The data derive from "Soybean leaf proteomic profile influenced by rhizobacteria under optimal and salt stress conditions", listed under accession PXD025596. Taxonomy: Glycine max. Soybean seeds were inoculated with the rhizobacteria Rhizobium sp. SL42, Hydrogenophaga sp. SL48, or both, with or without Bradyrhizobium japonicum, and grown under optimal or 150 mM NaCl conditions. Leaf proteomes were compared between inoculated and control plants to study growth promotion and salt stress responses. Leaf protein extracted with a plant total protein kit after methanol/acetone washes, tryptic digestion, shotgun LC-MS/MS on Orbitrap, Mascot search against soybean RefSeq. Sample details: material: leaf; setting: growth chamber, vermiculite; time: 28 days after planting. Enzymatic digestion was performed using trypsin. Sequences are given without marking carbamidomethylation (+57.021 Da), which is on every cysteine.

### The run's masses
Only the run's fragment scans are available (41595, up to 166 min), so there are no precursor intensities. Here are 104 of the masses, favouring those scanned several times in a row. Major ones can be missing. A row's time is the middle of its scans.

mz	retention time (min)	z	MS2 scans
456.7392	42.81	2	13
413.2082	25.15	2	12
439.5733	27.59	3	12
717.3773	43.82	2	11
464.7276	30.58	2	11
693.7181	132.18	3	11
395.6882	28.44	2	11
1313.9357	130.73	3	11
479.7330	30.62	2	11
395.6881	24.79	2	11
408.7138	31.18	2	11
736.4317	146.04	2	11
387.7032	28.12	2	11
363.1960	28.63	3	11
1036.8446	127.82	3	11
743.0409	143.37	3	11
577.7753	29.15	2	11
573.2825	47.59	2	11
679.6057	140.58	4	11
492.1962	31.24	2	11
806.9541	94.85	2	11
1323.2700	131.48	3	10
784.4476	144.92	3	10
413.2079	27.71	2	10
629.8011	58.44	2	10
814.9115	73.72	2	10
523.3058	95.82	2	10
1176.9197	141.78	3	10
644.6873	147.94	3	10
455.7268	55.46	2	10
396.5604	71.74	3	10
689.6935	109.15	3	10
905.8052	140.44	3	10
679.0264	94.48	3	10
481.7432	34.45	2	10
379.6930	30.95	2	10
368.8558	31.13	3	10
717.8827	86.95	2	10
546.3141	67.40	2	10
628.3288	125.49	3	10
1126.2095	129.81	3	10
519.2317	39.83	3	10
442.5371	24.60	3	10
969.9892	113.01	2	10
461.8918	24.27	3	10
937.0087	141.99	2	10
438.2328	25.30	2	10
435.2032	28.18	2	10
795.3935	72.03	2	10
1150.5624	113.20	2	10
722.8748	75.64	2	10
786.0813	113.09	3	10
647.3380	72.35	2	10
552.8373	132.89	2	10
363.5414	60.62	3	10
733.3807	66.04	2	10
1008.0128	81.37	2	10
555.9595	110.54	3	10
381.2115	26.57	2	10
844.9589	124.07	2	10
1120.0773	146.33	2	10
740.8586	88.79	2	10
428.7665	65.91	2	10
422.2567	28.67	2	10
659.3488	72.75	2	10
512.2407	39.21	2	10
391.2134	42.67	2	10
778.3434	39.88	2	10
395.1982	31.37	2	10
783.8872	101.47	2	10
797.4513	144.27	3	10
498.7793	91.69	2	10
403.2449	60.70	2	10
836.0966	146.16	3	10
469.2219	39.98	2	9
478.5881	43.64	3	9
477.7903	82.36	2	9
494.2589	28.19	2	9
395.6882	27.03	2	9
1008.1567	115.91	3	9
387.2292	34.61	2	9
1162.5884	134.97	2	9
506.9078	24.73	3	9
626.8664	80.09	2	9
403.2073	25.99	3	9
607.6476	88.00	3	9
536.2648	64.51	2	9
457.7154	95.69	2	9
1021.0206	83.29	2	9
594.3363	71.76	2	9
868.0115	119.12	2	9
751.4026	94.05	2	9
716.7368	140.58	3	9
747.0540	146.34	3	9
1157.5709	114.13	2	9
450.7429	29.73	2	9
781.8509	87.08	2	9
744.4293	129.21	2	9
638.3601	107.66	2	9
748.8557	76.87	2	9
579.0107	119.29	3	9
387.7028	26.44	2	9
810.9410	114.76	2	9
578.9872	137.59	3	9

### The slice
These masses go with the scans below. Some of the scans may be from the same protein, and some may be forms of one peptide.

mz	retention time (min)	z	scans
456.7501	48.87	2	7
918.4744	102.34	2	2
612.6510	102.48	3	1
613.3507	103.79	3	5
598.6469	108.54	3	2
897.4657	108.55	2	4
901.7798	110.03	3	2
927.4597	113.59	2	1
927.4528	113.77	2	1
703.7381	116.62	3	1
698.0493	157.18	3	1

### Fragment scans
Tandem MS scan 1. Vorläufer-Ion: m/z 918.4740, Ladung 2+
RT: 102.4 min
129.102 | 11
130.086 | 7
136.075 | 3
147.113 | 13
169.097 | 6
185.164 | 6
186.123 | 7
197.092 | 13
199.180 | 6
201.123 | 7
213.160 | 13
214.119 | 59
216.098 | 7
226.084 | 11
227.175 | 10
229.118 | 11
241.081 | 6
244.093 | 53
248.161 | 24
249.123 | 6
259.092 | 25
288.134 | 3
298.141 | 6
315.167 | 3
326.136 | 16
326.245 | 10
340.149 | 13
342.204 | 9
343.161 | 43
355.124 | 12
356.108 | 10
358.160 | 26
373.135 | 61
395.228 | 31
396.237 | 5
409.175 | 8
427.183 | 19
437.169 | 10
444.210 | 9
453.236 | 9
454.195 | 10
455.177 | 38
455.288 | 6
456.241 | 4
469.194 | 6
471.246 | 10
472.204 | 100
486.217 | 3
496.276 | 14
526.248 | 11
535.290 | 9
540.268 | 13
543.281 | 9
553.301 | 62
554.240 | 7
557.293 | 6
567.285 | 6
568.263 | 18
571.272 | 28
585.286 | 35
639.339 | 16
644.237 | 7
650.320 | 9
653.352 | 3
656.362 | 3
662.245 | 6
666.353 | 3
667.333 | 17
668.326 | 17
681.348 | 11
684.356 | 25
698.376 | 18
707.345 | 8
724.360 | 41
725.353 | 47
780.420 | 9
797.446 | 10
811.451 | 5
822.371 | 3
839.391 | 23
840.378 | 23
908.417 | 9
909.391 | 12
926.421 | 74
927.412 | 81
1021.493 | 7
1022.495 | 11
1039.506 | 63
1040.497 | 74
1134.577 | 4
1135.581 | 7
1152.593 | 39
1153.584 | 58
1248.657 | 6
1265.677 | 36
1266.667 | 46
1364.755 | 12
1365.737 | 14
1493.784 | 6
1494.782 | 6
Candidate: VNEEVLLLSDGNGTFTK
Assignment confidence: 0.99
Protein: Glutaredoxin-dependent peroxiredoxin (C6TFM7)
Identified fragments: y1 147.113 | y2 248.161 | y3 395.228 | y4 496.276 | y5 553.301 | y7 724.360 | y8 839.391 | y9 926.421 | y10 1039.506 | y11 1152.593 | y12 1265.677 | y14 1493.784 | b2 214.119 | b3 343.161 | b4 472.204 | b5 571.272 | b6 684.356 | b7 797.446 | y1-H2O 129.102 | y1-NH3 130.086 | y5-H2O 535.290 | y6-NH3 650.320 | y8-NH3 822.371 | y9-H2O 908.417 | y9-NH3 909.391 | y10-H2O 1021.493 | y11-H2O 1134.577 | y12-NH3 1248.657 | b2-NH3 197.092 | b3-NH3 326.136 | b4-H2O 454.195 | b4-NH3 455.177 | b7-NH3 780.420 | a2 186.123 | a3 315.167 | a4 444.210 | a5 543.281 | a6 656.362 | internal VL-CO 185.164 | internal LL-CO 199.180 | internal LS 201.123 | internal VL 213.160 | internal NE-CO 216.098 | internal NE-H2O 226.084 | internal LL 227.175 | internal EV 229.118 | internal EE-H2O 241.081 | internal NE 244.093 | internal TF 249.123 | internal EE 259.092 | internal VLL 326.245 | internal EEV-H2O 340.149 | internal EVL 342.204 | internal NEE-H2O 355.124 | internal EEV 358.160 | internal NEE 373.135 | internal EVLL 455.288 | internal EEVL 471.246 | y14 iso1 1494.782

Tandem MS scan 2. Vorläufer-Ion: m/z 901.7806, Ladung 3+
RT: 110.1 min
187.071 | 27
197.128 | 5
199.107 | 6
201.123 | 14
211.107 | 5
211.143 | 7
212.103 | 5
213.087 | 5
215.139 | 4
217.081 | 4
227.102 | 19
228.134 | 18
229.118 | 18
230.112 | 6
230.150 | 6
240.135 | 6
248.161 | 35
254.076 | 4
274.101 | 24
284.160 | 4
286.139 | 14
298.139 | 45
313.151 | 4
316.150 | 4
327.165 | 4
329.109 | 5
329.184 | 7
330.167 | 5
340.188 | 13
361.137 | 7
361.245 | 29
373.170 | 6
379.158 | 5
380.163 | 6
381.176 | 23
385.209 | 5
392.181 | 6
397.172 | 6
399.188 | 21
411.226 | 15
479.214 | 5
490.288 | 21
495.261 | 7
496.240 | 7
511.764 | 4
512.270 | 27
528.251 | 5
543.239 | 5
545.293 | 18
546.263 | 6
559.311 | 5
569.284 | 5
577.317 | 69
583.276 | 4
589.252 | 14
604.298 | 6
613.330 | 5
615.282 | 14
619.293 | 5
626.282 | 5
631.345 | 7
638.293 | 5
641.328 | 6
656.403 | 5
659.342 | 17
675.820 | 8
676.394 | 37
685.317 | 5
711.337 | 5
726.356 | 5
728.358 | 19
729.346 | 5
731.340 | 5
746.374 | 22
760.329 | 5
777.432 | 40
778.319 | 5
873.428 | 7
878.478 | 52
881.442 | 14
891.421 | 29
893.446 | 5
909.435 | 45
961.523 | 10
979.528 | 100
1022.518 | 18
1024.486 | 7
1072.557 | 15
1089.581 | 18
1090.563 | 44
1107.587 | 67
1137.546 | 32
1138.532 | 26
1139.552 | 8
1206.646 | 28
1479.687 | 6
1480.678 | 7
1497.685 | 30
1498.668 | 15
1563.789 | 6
Candidate: LPEATFSYLDSSGEVQTTTVSELTK
Assignment confidence: 0.99
Protein: Glutaredoxin-dependent peroxiredoxin (C6TFM7)
Identified fragments: y2 248.161 | y3 361.245 | y4 490.288 | y5 577.317 | y6 676.394 | y7 777.432 | y8 878.478 | y9 979.528 | y10 1107.587 | y11 1206.646 | b2 211.143 | b3 340.188 | b4 411.226 | b5 512.270 | b6 659.342 | b7 746.374 | b8 909.435 | b9 1022.518 | b10 1137.546 | b14 1497.685 | y2-H2O 230.150 | y5-H2O 559.311 | y9-H2O 961.523 | y10-H2O 1089.581 | y10-NH3 1090.563 | y10-H2O(2+) 545.293 | y21-NH3(2+) 1138.532 | b6-H2O 641.328 | b7-H2O 728.358 | b8-H2O 891.421 | b14-H2O 1479.687 | a6 631.345 | a8 881.442 | internal GE 187.071 | internal LT-H2O 197.128 | internal PE-CO 199.107 | internal TV 201.123 | internal QT-H2O 212.103 | internal LT 215.139 | internal SE 217.081 | internal PE 227.102 | internal VQ 228.134 | internal LD 229.118 | internal QT 230.112 | internal SGE 274.101 | internal GEV 286.139 | internal PEA 298.139 | internal LDS 316.150 | internal VQT 329.184 | internal SEL 330.167 | internal SSGE 361.137 | internal SGEV 373.170 | internal YLD 392.181 | internal PEAT 399.188 | internal SYLD 479.214 | b14-H2O iso1 1480.678

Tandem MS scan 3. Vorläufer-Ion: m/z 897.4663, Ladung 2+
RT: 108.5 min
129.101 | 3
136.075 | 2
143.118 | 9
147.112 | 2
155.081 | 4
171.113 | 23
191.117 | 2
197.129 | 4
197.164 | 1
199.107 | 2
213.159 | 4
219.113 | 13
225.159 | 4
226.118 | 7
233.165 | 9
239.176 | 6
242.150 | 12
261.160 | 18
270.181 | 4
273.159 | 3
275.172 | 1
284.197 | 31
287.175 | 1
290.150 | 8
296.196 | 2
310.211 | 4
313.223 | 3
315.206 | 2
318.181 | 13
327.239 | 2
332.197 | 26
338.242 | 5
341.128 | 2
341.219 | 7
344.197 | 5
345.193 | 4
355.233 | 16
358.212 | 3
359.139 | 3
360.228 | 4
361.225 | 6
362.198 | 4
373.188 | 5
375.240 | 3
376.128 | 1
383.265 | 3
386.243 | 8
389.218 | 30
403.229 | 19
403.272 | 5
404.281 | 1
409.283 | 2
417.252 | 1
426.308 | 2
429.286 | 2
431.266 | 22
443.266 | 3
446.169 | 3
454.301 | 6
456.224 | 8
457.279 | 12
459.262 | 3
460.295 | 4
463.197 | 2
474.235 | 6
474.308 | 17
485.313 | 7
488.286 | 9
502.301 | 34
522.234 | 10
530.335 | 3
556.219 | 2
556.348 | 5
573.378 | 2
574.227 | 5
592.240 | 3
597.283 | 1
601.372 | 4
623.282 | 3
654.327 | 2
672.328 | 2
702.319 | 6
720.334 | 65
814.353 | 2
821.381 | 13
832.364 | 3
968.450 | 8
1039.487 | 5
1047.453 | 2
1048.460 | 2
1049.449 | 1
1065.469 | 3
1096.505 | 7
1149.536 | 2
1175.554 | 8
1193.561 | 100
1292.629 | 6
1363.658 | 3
Candidate: AVLFAVPGAFTPTCSQK
Assignment confidence: 0.99
Protein: Glutaredoxin-dependent peroxiredoxin (C6TFM7)
Identified fragments: y1 147.112 | y2 275.172 | y3 362.198 | y4 522.234 | y5 623.282 | y6 720.334 | y7 821.381 | y8 968.450 | y9 1039.487 | y10 1096.505 | y11 1193.561 | y11(2+) 597.283 | y12 1292.629 | y13 1363.658 | b2 171.113 | b3 284.197 | b4 431.266 | b5 502.301 | b6 601.372 | y1-H2O 129.101 | y3-H2O 344.197 | y6-H2O 702.319 | y11-H2O 1175.554 | a2 143.118 | a4 403.272 | a5 474.308 | a6 573.378 | internal PG 155.081 | internal FA-CO 191.117 | internal VP 197.129 | internal TP 199.107 | internal VL 213.159 | internal FA 219.113 | internal PGA 226.118 | internal LF-CO 233.165 | internal LF 261.160 | internal FAV 318.181 | internal LFA 332.197 | internal PTC-H2O 341.128 | internal PTC 359.139 | internal VLF 360.228 | internal PGAF 373.188 | internal CSQ 376.128 | internal PTCS 446.169 | internal PGAFT 474.235 | internal PTCSQ 574.227

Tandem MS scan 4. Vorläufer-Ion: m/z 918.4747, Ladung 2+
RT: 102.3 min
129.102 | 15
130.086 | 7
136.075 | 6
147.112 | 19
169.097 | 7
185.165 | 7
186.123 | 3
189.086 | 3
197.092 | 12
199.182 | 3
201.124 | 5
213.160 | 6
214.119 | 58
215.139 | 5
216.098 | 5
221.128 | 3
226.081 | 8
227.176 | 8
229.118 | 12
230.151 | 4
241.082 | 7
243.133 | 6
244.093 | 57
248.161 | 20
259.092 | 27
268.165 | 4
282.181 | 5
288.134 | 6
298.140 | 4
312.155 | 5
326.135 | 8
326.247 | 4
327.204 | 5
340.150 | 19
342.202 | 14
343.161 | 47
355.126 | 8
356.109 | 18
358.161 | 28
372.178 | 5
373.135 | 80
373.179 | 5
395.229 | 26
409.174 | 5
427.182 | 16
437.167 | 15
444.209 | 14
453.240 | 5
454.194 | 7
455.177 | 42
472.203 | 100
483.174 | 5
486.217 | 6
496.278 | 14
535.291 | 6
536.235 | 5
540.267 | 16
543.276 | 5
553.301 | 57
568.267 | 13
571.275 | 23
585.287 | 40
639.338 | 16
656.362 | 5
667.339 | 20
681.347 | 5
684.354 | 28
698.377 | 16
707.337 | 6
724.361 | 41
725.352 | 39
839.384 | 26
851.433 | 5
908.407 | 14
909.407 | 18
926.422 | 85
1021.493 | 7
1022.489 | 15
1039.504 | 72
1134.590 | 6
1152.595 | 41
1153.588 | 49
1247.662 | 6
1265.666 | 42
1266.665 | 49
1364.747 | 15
Same precursor as scan 1 and at about the same time. Shared peaks include that scan's y4, y5, y7, y8, y9, y10, y11 and y12.
Candidate: VNEEVLLLSDGNGTFTK
Assignment confidence: 0.99
Protein: Glutaredoxin-dependent peroxiredoxin (C6TFM7)
Identified fragments: y1 147.112 | y2 248.161 | y3 395.229 | y4 496.278 | y5 553.301 | y6 667.339 | y7 724.361 | y8 839.384 | y9 926.422 | y10 1039.504 | y11 1152.595 | y12 1265.666 | y13 1364.747 | b2 214.119 | b3 343.161 | b4 472.203 | b5 571.275 | b6 684.354 | y1-H2O 129.102 | y1-NH3 130.086 | y2-H2O 230.151 | y5-H2O 535.291 | y7-NH3 707.337 | y9-H2O 908.407 | y9-NH3 909.407 | y10-H2O 1021.493 | y10-NH3 1022.489 | y11-H2O 1134.590 | y12-H2O 1247.662 | b2-NH3 197.092 | b3-NH3 326.135 | b4-H2O 454.194 | b4-NH3 455.177 | a2 186.123 | a4 444.209 | a5 543.276 | a6 656.362 | internal VL-CO 185.165 | internal LL-CO 199.182 | internal LS 201.124 | internal VL 213.160 | internal NE-CO 216.098 | internal NE-H2O 226.081 | internal LL 227.176 | internal EV 229.118 | internal EE-H2O 241.082 | internal NE 244.093 | internal EE 259.092 | internal EEV-H2O 340.150 | internal EVL 342.202 | internal NEE-H2O 355.126 | internal EEV 358.161 | internal NEE 373.135 | y11 iso1 1153.588 | y12 iso1 1266.665

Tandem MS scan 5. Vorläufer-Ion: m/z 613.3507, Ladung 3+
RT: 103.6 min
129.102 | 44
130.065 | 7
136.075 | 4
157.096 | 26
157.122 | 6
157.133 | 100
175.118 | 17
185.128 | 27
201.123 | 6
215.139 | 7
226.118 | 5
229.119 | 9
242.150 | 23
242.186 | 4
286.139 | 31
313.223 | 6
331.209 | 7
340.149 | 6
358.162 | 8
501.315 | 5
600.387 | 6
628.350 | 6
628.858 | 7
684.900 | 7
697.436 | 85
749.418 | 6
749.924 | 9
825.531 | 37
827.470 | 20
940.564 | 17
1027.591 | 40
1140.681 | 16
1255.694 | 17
Candidate: AIGVELDLSDKPVGLGVR
Assignment confidence: 0.99
Protein: Glutaredoxin-dependent peroxiredoxin (C6TFM7)
Identified fragments: y1 175.118 | y3 331.209 | y5 501.315 | y6 600.387 | y7 697.436 | y8 825.531 | y9 940.564 | y10 1027.591 | y11 1140.681 | y12 1255.694 | y12(2+) 628.350 | y13(2+) 684.900 | y14(2+) 749.418 | y16(2+) 827.470 | b2 185.128 | b3 242.150 | a2 157.133 | internal GV-CO 129.102 | internal GV 157.096 | internal LS 201.123 | internal VE 229.119 | internal GVE 286.139 | internal ELD-H2O 340.149 | internal ELD 358.162 | y14(2+) iso1 749.924

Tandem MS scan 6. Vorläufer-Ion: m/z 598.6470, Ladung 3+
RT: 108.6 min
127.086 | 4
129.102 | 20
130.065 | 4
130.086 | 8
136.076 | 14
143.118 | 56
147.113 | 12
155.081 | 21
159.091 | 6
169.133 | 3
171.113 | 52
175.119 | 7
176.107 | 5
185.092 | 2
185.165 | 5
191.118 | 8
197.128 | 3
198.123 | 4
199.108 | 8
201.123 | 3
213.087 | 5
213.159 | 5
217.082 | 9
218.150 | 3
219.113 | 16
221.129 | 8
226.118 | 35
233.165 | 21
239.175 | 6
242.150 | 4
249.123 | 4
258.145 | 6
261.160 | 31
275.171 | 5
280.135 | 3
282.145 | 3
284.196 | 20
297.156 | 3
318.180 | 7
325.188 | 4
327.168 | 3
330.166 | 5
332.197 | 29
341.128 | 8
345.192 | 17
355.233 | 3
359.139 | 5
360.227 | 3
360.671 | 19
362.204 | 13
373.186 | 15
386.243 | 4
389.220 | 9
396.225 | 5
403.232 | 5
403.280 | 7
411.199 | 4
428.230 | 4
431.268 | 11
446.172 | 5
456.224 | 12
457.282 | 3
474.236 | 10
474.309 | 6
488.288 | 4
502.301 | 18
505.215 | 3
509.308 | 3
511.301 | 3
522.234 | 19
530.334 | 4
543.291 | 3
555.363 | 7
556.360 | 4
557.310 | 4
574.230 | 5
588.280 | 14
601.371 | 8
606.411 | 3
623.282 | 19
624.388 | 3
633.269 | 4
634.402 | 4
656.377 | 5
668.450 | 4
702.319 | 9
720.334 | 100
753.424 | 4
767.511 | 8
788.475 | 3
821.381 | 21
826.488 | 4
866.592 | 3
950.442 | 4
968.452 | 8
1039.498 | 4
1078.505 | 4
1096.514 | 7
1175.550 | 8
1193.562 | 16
The same neutral mass as scan 3, in a different charge state and at about the same time. Recurring here: scan 3's y4, y5, y6, y7, y8, y9, y10 and y11.
Candidate: AVLFAVPGAFTPTCSQK
Assignment confidence: 0.99
Protein: Glutaredoxin-dependent peroxiredoxin (C6TFM7)
Identified fragments: y1 147.113 | y2 275.171 | y3 362.204 | y4 522.234 | y5 623.282 | y6 720.334 | y6(2+) 360.671 | y7 821.381 | y7(2+) 411.199 | y8 968.452 | y9 1039.498 | y10 1096.514 | y11 1193.562 | b2 171.113 | b3 284.196 | b4 431.268 | b5 502.301 | b6 601.371 | b9 826.488 | y1-H2O 129.102 | y1-NH3 130.086 | y2-NH3 258.145 | y6-H2O 702.319 | y8-H2O 950.442 | y10-H2O 1078.505 | y11-H2O 1175.550 | y11-H2O(2+) 588.280 | a2 143.118 | a5 474.309 | internal PG-CO 127.086 | internal PG 155.081 | internal VP-CO 169.133 | internal VL-CO 185.165 | internal FA-CO 191.118 | internal VP 197.128 | internal TP 199.108 | internal VL 213.159 | internal FA 219.113 | internal FT-CO 221.129 | internal PGA 226.118 | internal LF-CO 233.165 | internal FT 249.123 | internal LF 261.160 | internal FAV 318.180 | internal AVPG 325.188 | internal LFA 332.197 | internal PTC-H2O 341.128 | internal PTC 359.139 | internal VLF 360.227 | internal PGAF 373.186 | internal PTCS 446.172 | internal PGAFT 474.236 | internal PTCSQ 574.230

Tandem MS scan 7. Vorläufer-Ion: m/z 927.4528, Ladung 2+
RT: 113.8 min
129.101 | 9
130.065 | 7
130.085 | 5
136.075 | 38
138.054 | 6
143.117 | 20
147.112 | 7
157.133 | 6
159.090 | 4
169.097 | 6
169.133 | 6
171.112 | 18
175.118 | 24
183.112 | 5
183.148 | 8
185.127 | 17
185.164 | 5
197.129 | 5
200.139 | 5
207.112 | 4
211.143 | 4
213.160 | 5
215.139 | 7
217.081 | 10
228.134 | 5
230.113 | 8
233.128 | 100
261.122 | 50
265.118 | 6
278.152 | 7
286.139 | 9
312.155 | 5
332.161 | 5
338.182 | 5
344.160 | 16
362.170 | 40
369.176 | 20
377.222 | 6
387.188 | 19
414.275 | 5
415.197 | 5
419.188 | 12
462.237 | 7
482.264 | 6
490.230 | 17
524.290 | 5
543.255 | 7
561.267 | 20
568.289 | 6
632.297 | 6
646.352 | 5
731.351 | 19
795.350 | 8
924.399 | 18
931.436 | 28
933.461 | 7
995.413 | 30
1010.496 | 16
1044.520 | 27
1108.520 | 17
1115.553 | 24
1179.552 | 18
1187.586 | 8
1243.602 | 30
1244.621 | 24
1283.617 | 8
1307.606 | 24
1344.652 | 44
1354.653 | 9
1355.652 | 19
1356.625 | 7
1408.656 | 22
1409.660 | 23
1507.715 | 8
Candidate: GIDTIACISVNDAFVMK
Assignment confidence: 0.99
Protein: Glutaredoxin-dependent peroxiredoxin (C6TFM7)
Identified fragments: y1 147.112 | y2 278.152 | y3 377.222 | y4 524.290 | y8(2+) 462.237 | y9 1010.496 | y11 1283.617 | y12 1354.653 | b2 171.112 | b3 286.139 | b4 387.188 | b7 731.351 | y1-H2O 129.101 | y1-NH3 130.085 | y2-NH3 261.122 | b4-H2O 369.176 | b5-H2O 482.264 | a2 143.117

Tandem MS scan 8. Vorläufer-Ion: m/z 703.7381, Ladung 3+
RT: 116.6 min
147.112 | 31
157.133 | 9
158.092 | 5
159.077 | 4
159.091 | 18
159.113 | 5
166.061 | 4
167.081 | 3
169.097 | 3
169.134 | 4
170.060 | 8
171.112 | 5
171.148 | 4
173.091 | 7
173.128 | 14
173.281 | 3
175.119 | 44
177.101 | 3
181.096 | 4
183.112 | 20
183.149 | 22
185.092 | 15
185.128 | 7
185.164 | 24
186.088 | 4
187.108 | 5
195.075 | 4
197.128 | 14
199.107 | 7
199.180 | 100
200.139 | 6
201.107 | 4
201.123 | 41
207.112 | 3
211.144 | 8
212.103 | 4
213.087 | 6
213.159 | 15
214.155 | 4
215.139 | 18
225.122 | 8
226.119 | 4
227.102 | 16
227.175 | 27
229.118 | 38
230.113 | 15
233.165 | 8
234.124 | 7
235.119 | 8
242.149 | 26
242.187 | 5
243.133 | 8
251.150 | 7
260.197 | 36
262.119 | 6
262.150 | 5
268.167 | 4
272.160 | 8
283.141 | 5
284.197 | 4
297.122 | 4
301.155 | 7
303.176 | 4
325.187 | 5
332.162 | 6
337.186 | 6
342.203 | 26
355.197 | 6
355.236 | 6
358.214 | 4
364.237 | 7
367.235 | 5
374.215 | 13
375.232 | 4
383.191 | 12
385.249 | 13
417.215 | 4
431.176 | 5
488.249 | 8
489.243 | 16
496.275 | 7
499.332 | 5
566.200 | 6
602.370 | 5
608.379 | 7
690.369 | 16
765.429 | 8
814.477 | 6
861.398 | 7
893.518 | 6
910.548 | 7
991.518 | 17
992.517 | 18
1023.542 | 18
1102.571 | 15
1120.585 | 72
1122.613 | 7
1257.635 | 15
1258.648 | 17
Candidate: LIQTAVLLHPSFVSLDDIK
Assignment confidence: 0.90
Protein: Dienelactone hydrolase domain-containing protein (LOC100802118, I1KN78)
Identified fragments: y1 147.112 | y2 260.197 | y6 690.369 | y9 1023.542 | y10 1120.585 | y11 1257.635 | b2 227.175 | b3 355.236 | y2-H2O 242.187 | y10-H2O 1102.571 | b6-H2O 608.379 | a2 199.180 | internal TAV 272.160 | internal AVL 284.197 | internal PSF 332.162 | internal LLH 364.237 | internal SLDD 431.176 | y11 iso1 1258.648

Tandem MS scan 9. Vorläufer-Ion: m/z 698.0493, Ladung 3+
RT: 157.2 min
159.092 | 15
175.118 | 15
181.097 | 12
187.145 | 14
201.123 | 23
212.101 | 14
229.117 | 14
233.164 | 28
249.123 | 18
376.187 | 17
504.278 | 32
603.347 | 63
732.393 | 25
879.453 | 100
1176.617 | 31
Candidate: LFSLINDLPTVFEVVTER
Assignment confidence: 0.90
Protein: PHD finger protein ALFIN-LIKE (LOC100779170, I1JLE1)
Identified fragments: y1 175.118 | y4 504.278 | y5 603.347 | y6 732.393 | y7 879.453 | y10 1176.617 | a2 233.164 | internal SL 201.123 | internal DL 229.117 | internal VFE 376.187

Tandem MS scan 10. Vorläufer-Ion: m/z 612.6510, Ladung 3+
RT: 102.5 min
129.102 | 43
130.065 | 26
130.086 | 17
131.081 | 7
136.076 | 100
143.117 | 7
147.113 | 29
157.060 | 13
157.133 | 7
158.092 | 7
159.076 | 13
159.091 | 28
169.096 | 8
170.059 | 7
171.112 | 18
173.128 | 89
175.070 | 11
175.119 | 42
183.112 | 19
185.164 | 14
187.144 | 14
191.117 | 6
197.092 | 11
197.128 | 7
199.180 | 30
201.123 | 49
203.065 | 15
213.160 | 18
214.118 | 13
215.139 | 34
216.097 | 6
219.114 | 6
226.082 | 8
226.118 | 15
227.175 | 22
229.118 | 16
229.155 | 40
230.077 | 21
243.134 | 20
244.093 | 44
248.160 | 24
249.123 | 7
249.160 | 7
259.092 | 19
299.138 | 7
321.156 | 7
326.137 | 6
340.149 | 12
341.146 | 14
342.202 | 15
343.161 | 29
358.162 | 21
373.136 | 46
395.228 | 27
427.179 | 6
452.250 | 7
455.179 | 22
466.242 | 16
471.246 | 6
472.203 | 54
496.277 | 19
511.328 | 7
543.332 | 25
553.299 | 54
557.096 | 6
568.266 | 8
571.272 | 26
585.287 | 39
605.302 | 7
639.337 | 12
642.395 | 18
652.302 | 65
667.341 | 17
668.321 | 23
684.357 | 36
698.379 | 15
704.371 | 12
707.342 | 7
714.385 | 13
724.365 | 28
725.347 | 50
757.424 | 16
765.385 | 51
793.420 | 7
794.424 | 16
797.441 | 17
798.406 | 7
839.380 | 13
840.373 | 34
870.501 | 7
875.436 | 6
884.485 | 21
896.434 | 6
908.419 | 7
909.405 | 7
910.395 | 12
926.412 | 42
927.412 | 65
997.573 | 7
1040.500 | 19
Same neutral mass as scan 1, at another charge and at about the same time. Shared peaks include that scan's y1, y2, y3, y4, y5, y7, y8 and y9.
Candidate: VNEEVLLLSDGNGTFTK
Assignment confidence: 0.99
Protein: Glutaredoxin-dependent peroxiredoxin (C6TFM7)
Identified fragments: y1 147.113 | y2 248.160 | y3 395.228 | y4 496.277 | y5 553.299 | y6 667.341 | y7 724.365 | y8 839.380 | y9 926.412 | b2 214.118 | b3 343.161 | b4 472.203 | b5 571.272 | b6 684.357 | b7 797.441 | y1-H2O 129.102 | y1-NH3 130.086 | y7-NH3 707.342 | y9-H2O 908.419 | b2-NH3 197.092 | b3-NH3 326.137 | b4-NH3 455.179 | internal EEV-H2O 340.149 | internal EVL 342.202 | internal EEV 358.162 | internal NEE 373.136 | internal EEVL 471.246

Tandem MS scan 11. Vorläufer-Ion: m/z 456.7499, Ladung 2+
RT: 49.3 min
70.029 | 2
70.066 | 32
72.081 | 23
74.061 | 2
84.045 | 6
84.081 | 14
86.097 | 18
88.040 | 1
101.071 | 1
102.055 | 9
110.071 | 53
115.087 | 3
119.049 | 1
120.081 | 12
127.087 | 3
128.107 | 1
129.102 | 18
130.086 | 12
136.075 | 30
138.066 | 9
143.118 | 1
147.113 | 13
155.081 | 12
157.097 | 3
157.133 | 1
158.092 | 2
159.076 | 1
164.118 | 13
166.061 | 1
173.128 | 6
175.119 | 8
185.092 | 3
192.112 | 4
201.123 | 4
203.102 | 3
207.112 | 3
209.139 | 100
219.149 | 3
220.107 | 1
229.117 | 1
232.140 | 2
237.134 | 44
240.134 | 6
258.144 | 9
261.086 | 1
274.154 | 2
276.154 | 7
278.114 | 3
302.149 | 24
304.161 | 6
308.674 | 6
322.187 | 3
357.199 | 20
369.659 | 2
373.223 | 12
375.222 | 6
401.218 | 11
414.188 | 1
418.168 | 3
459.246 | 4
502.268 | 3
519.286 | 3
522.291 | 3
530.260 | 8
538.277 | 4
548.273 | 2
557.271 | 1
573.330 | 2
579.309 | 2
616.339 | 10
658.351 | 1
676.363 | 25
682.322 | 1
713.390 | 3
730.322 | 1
Candidate: HVPGFVEK
Assignment confidence: 0.99
Protein: Glutaredoxin-dependent peroxiredoxin (C6TFM7)
Identified fragments: y1 147.113 | y2 276.154 | y3 375.222 | y4 522.291 | y5 579.309 | y6 676.363 | b2 237.134 | b5 538.277 | y1-H2O 129.102 | y1-NH3 130.086 | y2-H2O 258.144 | y6-H2O 658.351 | a2 209.139 | internal PG-CO 127.087 | internal PG 155.081 | internal VE-CO 201.123 | internal VE 229.117 | internal PGF 302.149 | internal VPGF 401.218 | internal PGFVE 530.260 | P immonium 70.066 | V immonium 72.081 | E-H2O immonium 84.045 | K-NH3 immonium 84.081 | E immonium 102.055 | H immonium 110.071 | F immonium 120.081

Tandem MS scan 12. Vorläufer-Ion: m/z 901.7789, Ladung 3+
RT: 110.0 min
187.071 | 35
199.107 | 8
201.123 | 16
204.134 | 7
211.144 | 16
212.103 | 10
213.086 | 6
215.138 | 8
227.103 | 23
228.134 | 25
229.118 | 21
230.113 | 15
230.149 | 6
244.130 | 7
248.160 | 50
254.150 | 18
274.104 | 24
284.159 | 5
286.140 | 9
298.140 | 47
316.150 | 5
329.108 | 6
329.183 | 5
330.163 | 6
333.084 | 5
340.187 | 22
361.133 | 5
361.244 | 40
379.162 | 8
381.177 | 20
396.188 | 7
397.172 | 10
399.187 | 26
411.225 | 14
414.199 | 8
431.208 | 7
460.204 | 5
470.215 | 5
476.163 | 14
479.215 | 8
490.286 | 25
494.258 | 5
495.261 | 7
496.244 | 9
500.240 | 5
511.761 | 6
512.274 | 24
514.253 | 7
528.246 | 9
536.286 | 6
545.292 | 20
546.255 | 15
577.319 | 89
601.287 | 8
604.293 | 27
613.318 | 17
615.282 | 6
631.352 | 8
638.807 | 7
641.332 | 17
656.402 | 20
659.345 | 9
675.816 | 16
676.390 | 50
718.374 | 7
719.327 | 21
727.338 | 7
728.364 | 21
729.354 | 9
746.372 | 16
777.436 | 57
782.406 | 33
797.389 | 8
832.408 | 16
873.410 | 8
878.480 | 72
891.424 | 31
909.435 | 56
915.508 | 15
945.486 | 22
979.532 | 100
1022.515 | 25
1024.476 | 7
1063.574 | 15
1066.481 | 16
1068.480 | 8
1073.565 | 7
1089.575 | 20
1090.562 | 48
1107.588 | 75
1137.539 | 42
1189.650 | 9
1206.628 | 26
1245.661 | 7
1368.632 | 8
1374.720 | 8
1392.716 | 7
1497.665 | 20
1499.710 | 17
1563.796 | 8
Same precursor as scan 2 and at about the same time. The peaks in common include scan 2's y3, y4, y5, y6, y7, y8, y9 and y10.
Candidate: LPEATFSYLDSSGEVQTTTVSELTK
Assignment confidence: 0.99
Protein: Glutaredoxin-dependent peroxiredoxin (C6TFM7)
Identified fragments: y2 248.160 | y3 361.244 | y4 490.286 | y5 577.319 | y6 676.390 | y7 777.436 | y8 878.480 | y9 979.532 | y10 1107.588 | y13 1392.716 | b2 211.144 | b3 340.187 | b4 411.225 | b5 512.274 | b6 659.345 | b7 746.372 | b8 909.435 | b9 1022.515 | b10 1137.539 | b13 1368.632 | b14 1497.665 | y2-H2O 230.149 | y10-H2O 1089.575 | y10-NH3 1090.562 | y10-H2O(2+) 545.292 | y13-H2O 1374.720 | y16-H2O(2+) 832.408 | b5-H2O 494.258 | b6-H2O 641.332 | b7-H2O 728.364 | b8-H2O 891.424 | a7 718.374 | internal GE 187.071 | internal PE-CO 199.107 | internal TV 201.123 | internal QT-H2O 212.103 | internal LT 215.138 | internal PE 227.103 | internal VQ 228.134 | internal LD 229.118 | internal QT 230.113 | internal SGE 274.104 | internal GEV 286.140 | internal PEA 298.140 | internal LDS 316.150 | internal VQT 329.183 | internal SEL 330.163 | internal SSGE 361.133 | internal PEAT 399.187 | internal GEVQ 414.199 | internal SYLD 479.215 | internal PEATF 546.255

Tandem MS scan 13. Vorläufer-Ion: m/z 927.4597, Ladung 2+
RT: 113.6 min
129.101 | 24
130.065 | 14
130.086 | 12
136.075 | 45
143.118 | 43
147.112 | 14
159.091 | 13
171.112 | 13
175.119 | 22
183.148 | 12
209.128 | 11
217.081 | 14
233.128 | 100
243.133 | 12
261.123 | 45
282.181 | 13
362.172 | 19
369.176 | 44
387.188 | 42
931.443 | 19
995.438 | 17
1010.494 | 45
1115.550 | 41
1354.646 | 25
Same precursor as scan 7 and at about the same time. The peaks in common include that scan's b2, b4, y1, y9 and y12.
Candidate: GIDTIACISVNDAFVMK
Assignment confidence: 0.90
Protein: Glutaredoxin-dependent peroxiredoxin (C6TFM7)
Identified fragments: y1 147.112 | y9 1010.494 | y12 1354.646 | b2 171.112 | b4 387.188 | b9 931.443 | y1-H2O 129.101 | y1-NH3 130.086 | y2-NH3 261.123 | b4-H2O 369.176 | a2 143.118 | internal DT 217.081

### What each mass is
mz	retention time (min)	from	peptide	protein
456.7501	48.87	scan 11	HVPGFVEK	Glutaredoxin-dependent peroxiredoxin (C6TFM7)
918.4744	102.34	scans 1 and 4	VNEEVLLLSDGNGTFTK	Glutaredoxin-dependent peroxiredoxin (C6TFM7)
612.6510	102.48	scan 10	VNEEVLLLSDGNGTFTK	Glutaredoxin-dependent peroxiredoxin (C6TFM7)
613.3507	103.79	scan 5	AIGVELDLSDKPVGLGVR	Glutaredoxin-dependent peroxiredoxin (C6TFM7)
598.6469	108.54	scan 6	AVLFAVPGAFTPTCSQK	Glutaredoxin-dependent peroxiredoxin (C6TFM7)
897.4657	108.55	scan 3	AVLFAVPGAFTPTCSQK	Glutaredoxin-dependent peroxiredoxin (C6TFM7)
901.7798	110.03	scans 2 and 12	LPEATFSYLDSSGEVQTTTVSELTK	Glutaredoxin-dependent peroxiredoxin (C6TFM7)
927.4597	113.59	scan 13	GIDTIACISVNDAFVMK	Glutaredoxin-dependent peroxiredoxin (C6TFM7)
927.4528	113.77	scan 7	GIDTIACISVNDAFVMK	Glutaredoxin-dependent peroxiredoxin (C6TFM7)
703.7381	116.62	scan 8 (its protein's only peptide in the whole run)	LIQTAVLLHPSFVSLDDIK	Dienelactone hydrolase domain-containing protein (I1KN78) (rests on one peptide)
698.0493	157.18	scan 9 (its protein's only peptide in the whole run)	LFSLINDLPTVFEVVTER	PHD finger protein ALFIN-LIKE (I1JLE1) (rests on one peptide)

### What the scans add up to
- Scans 1, 2, 3, 4, 5, 6, 7, 10, 11, 12 and 13: 6 peptides of Glutaredoxin-dependent peroxiredoxin (C6TFM7). These scans cover residues 61-85, 89-113, 121-137 and 145-179 of its 232 residues.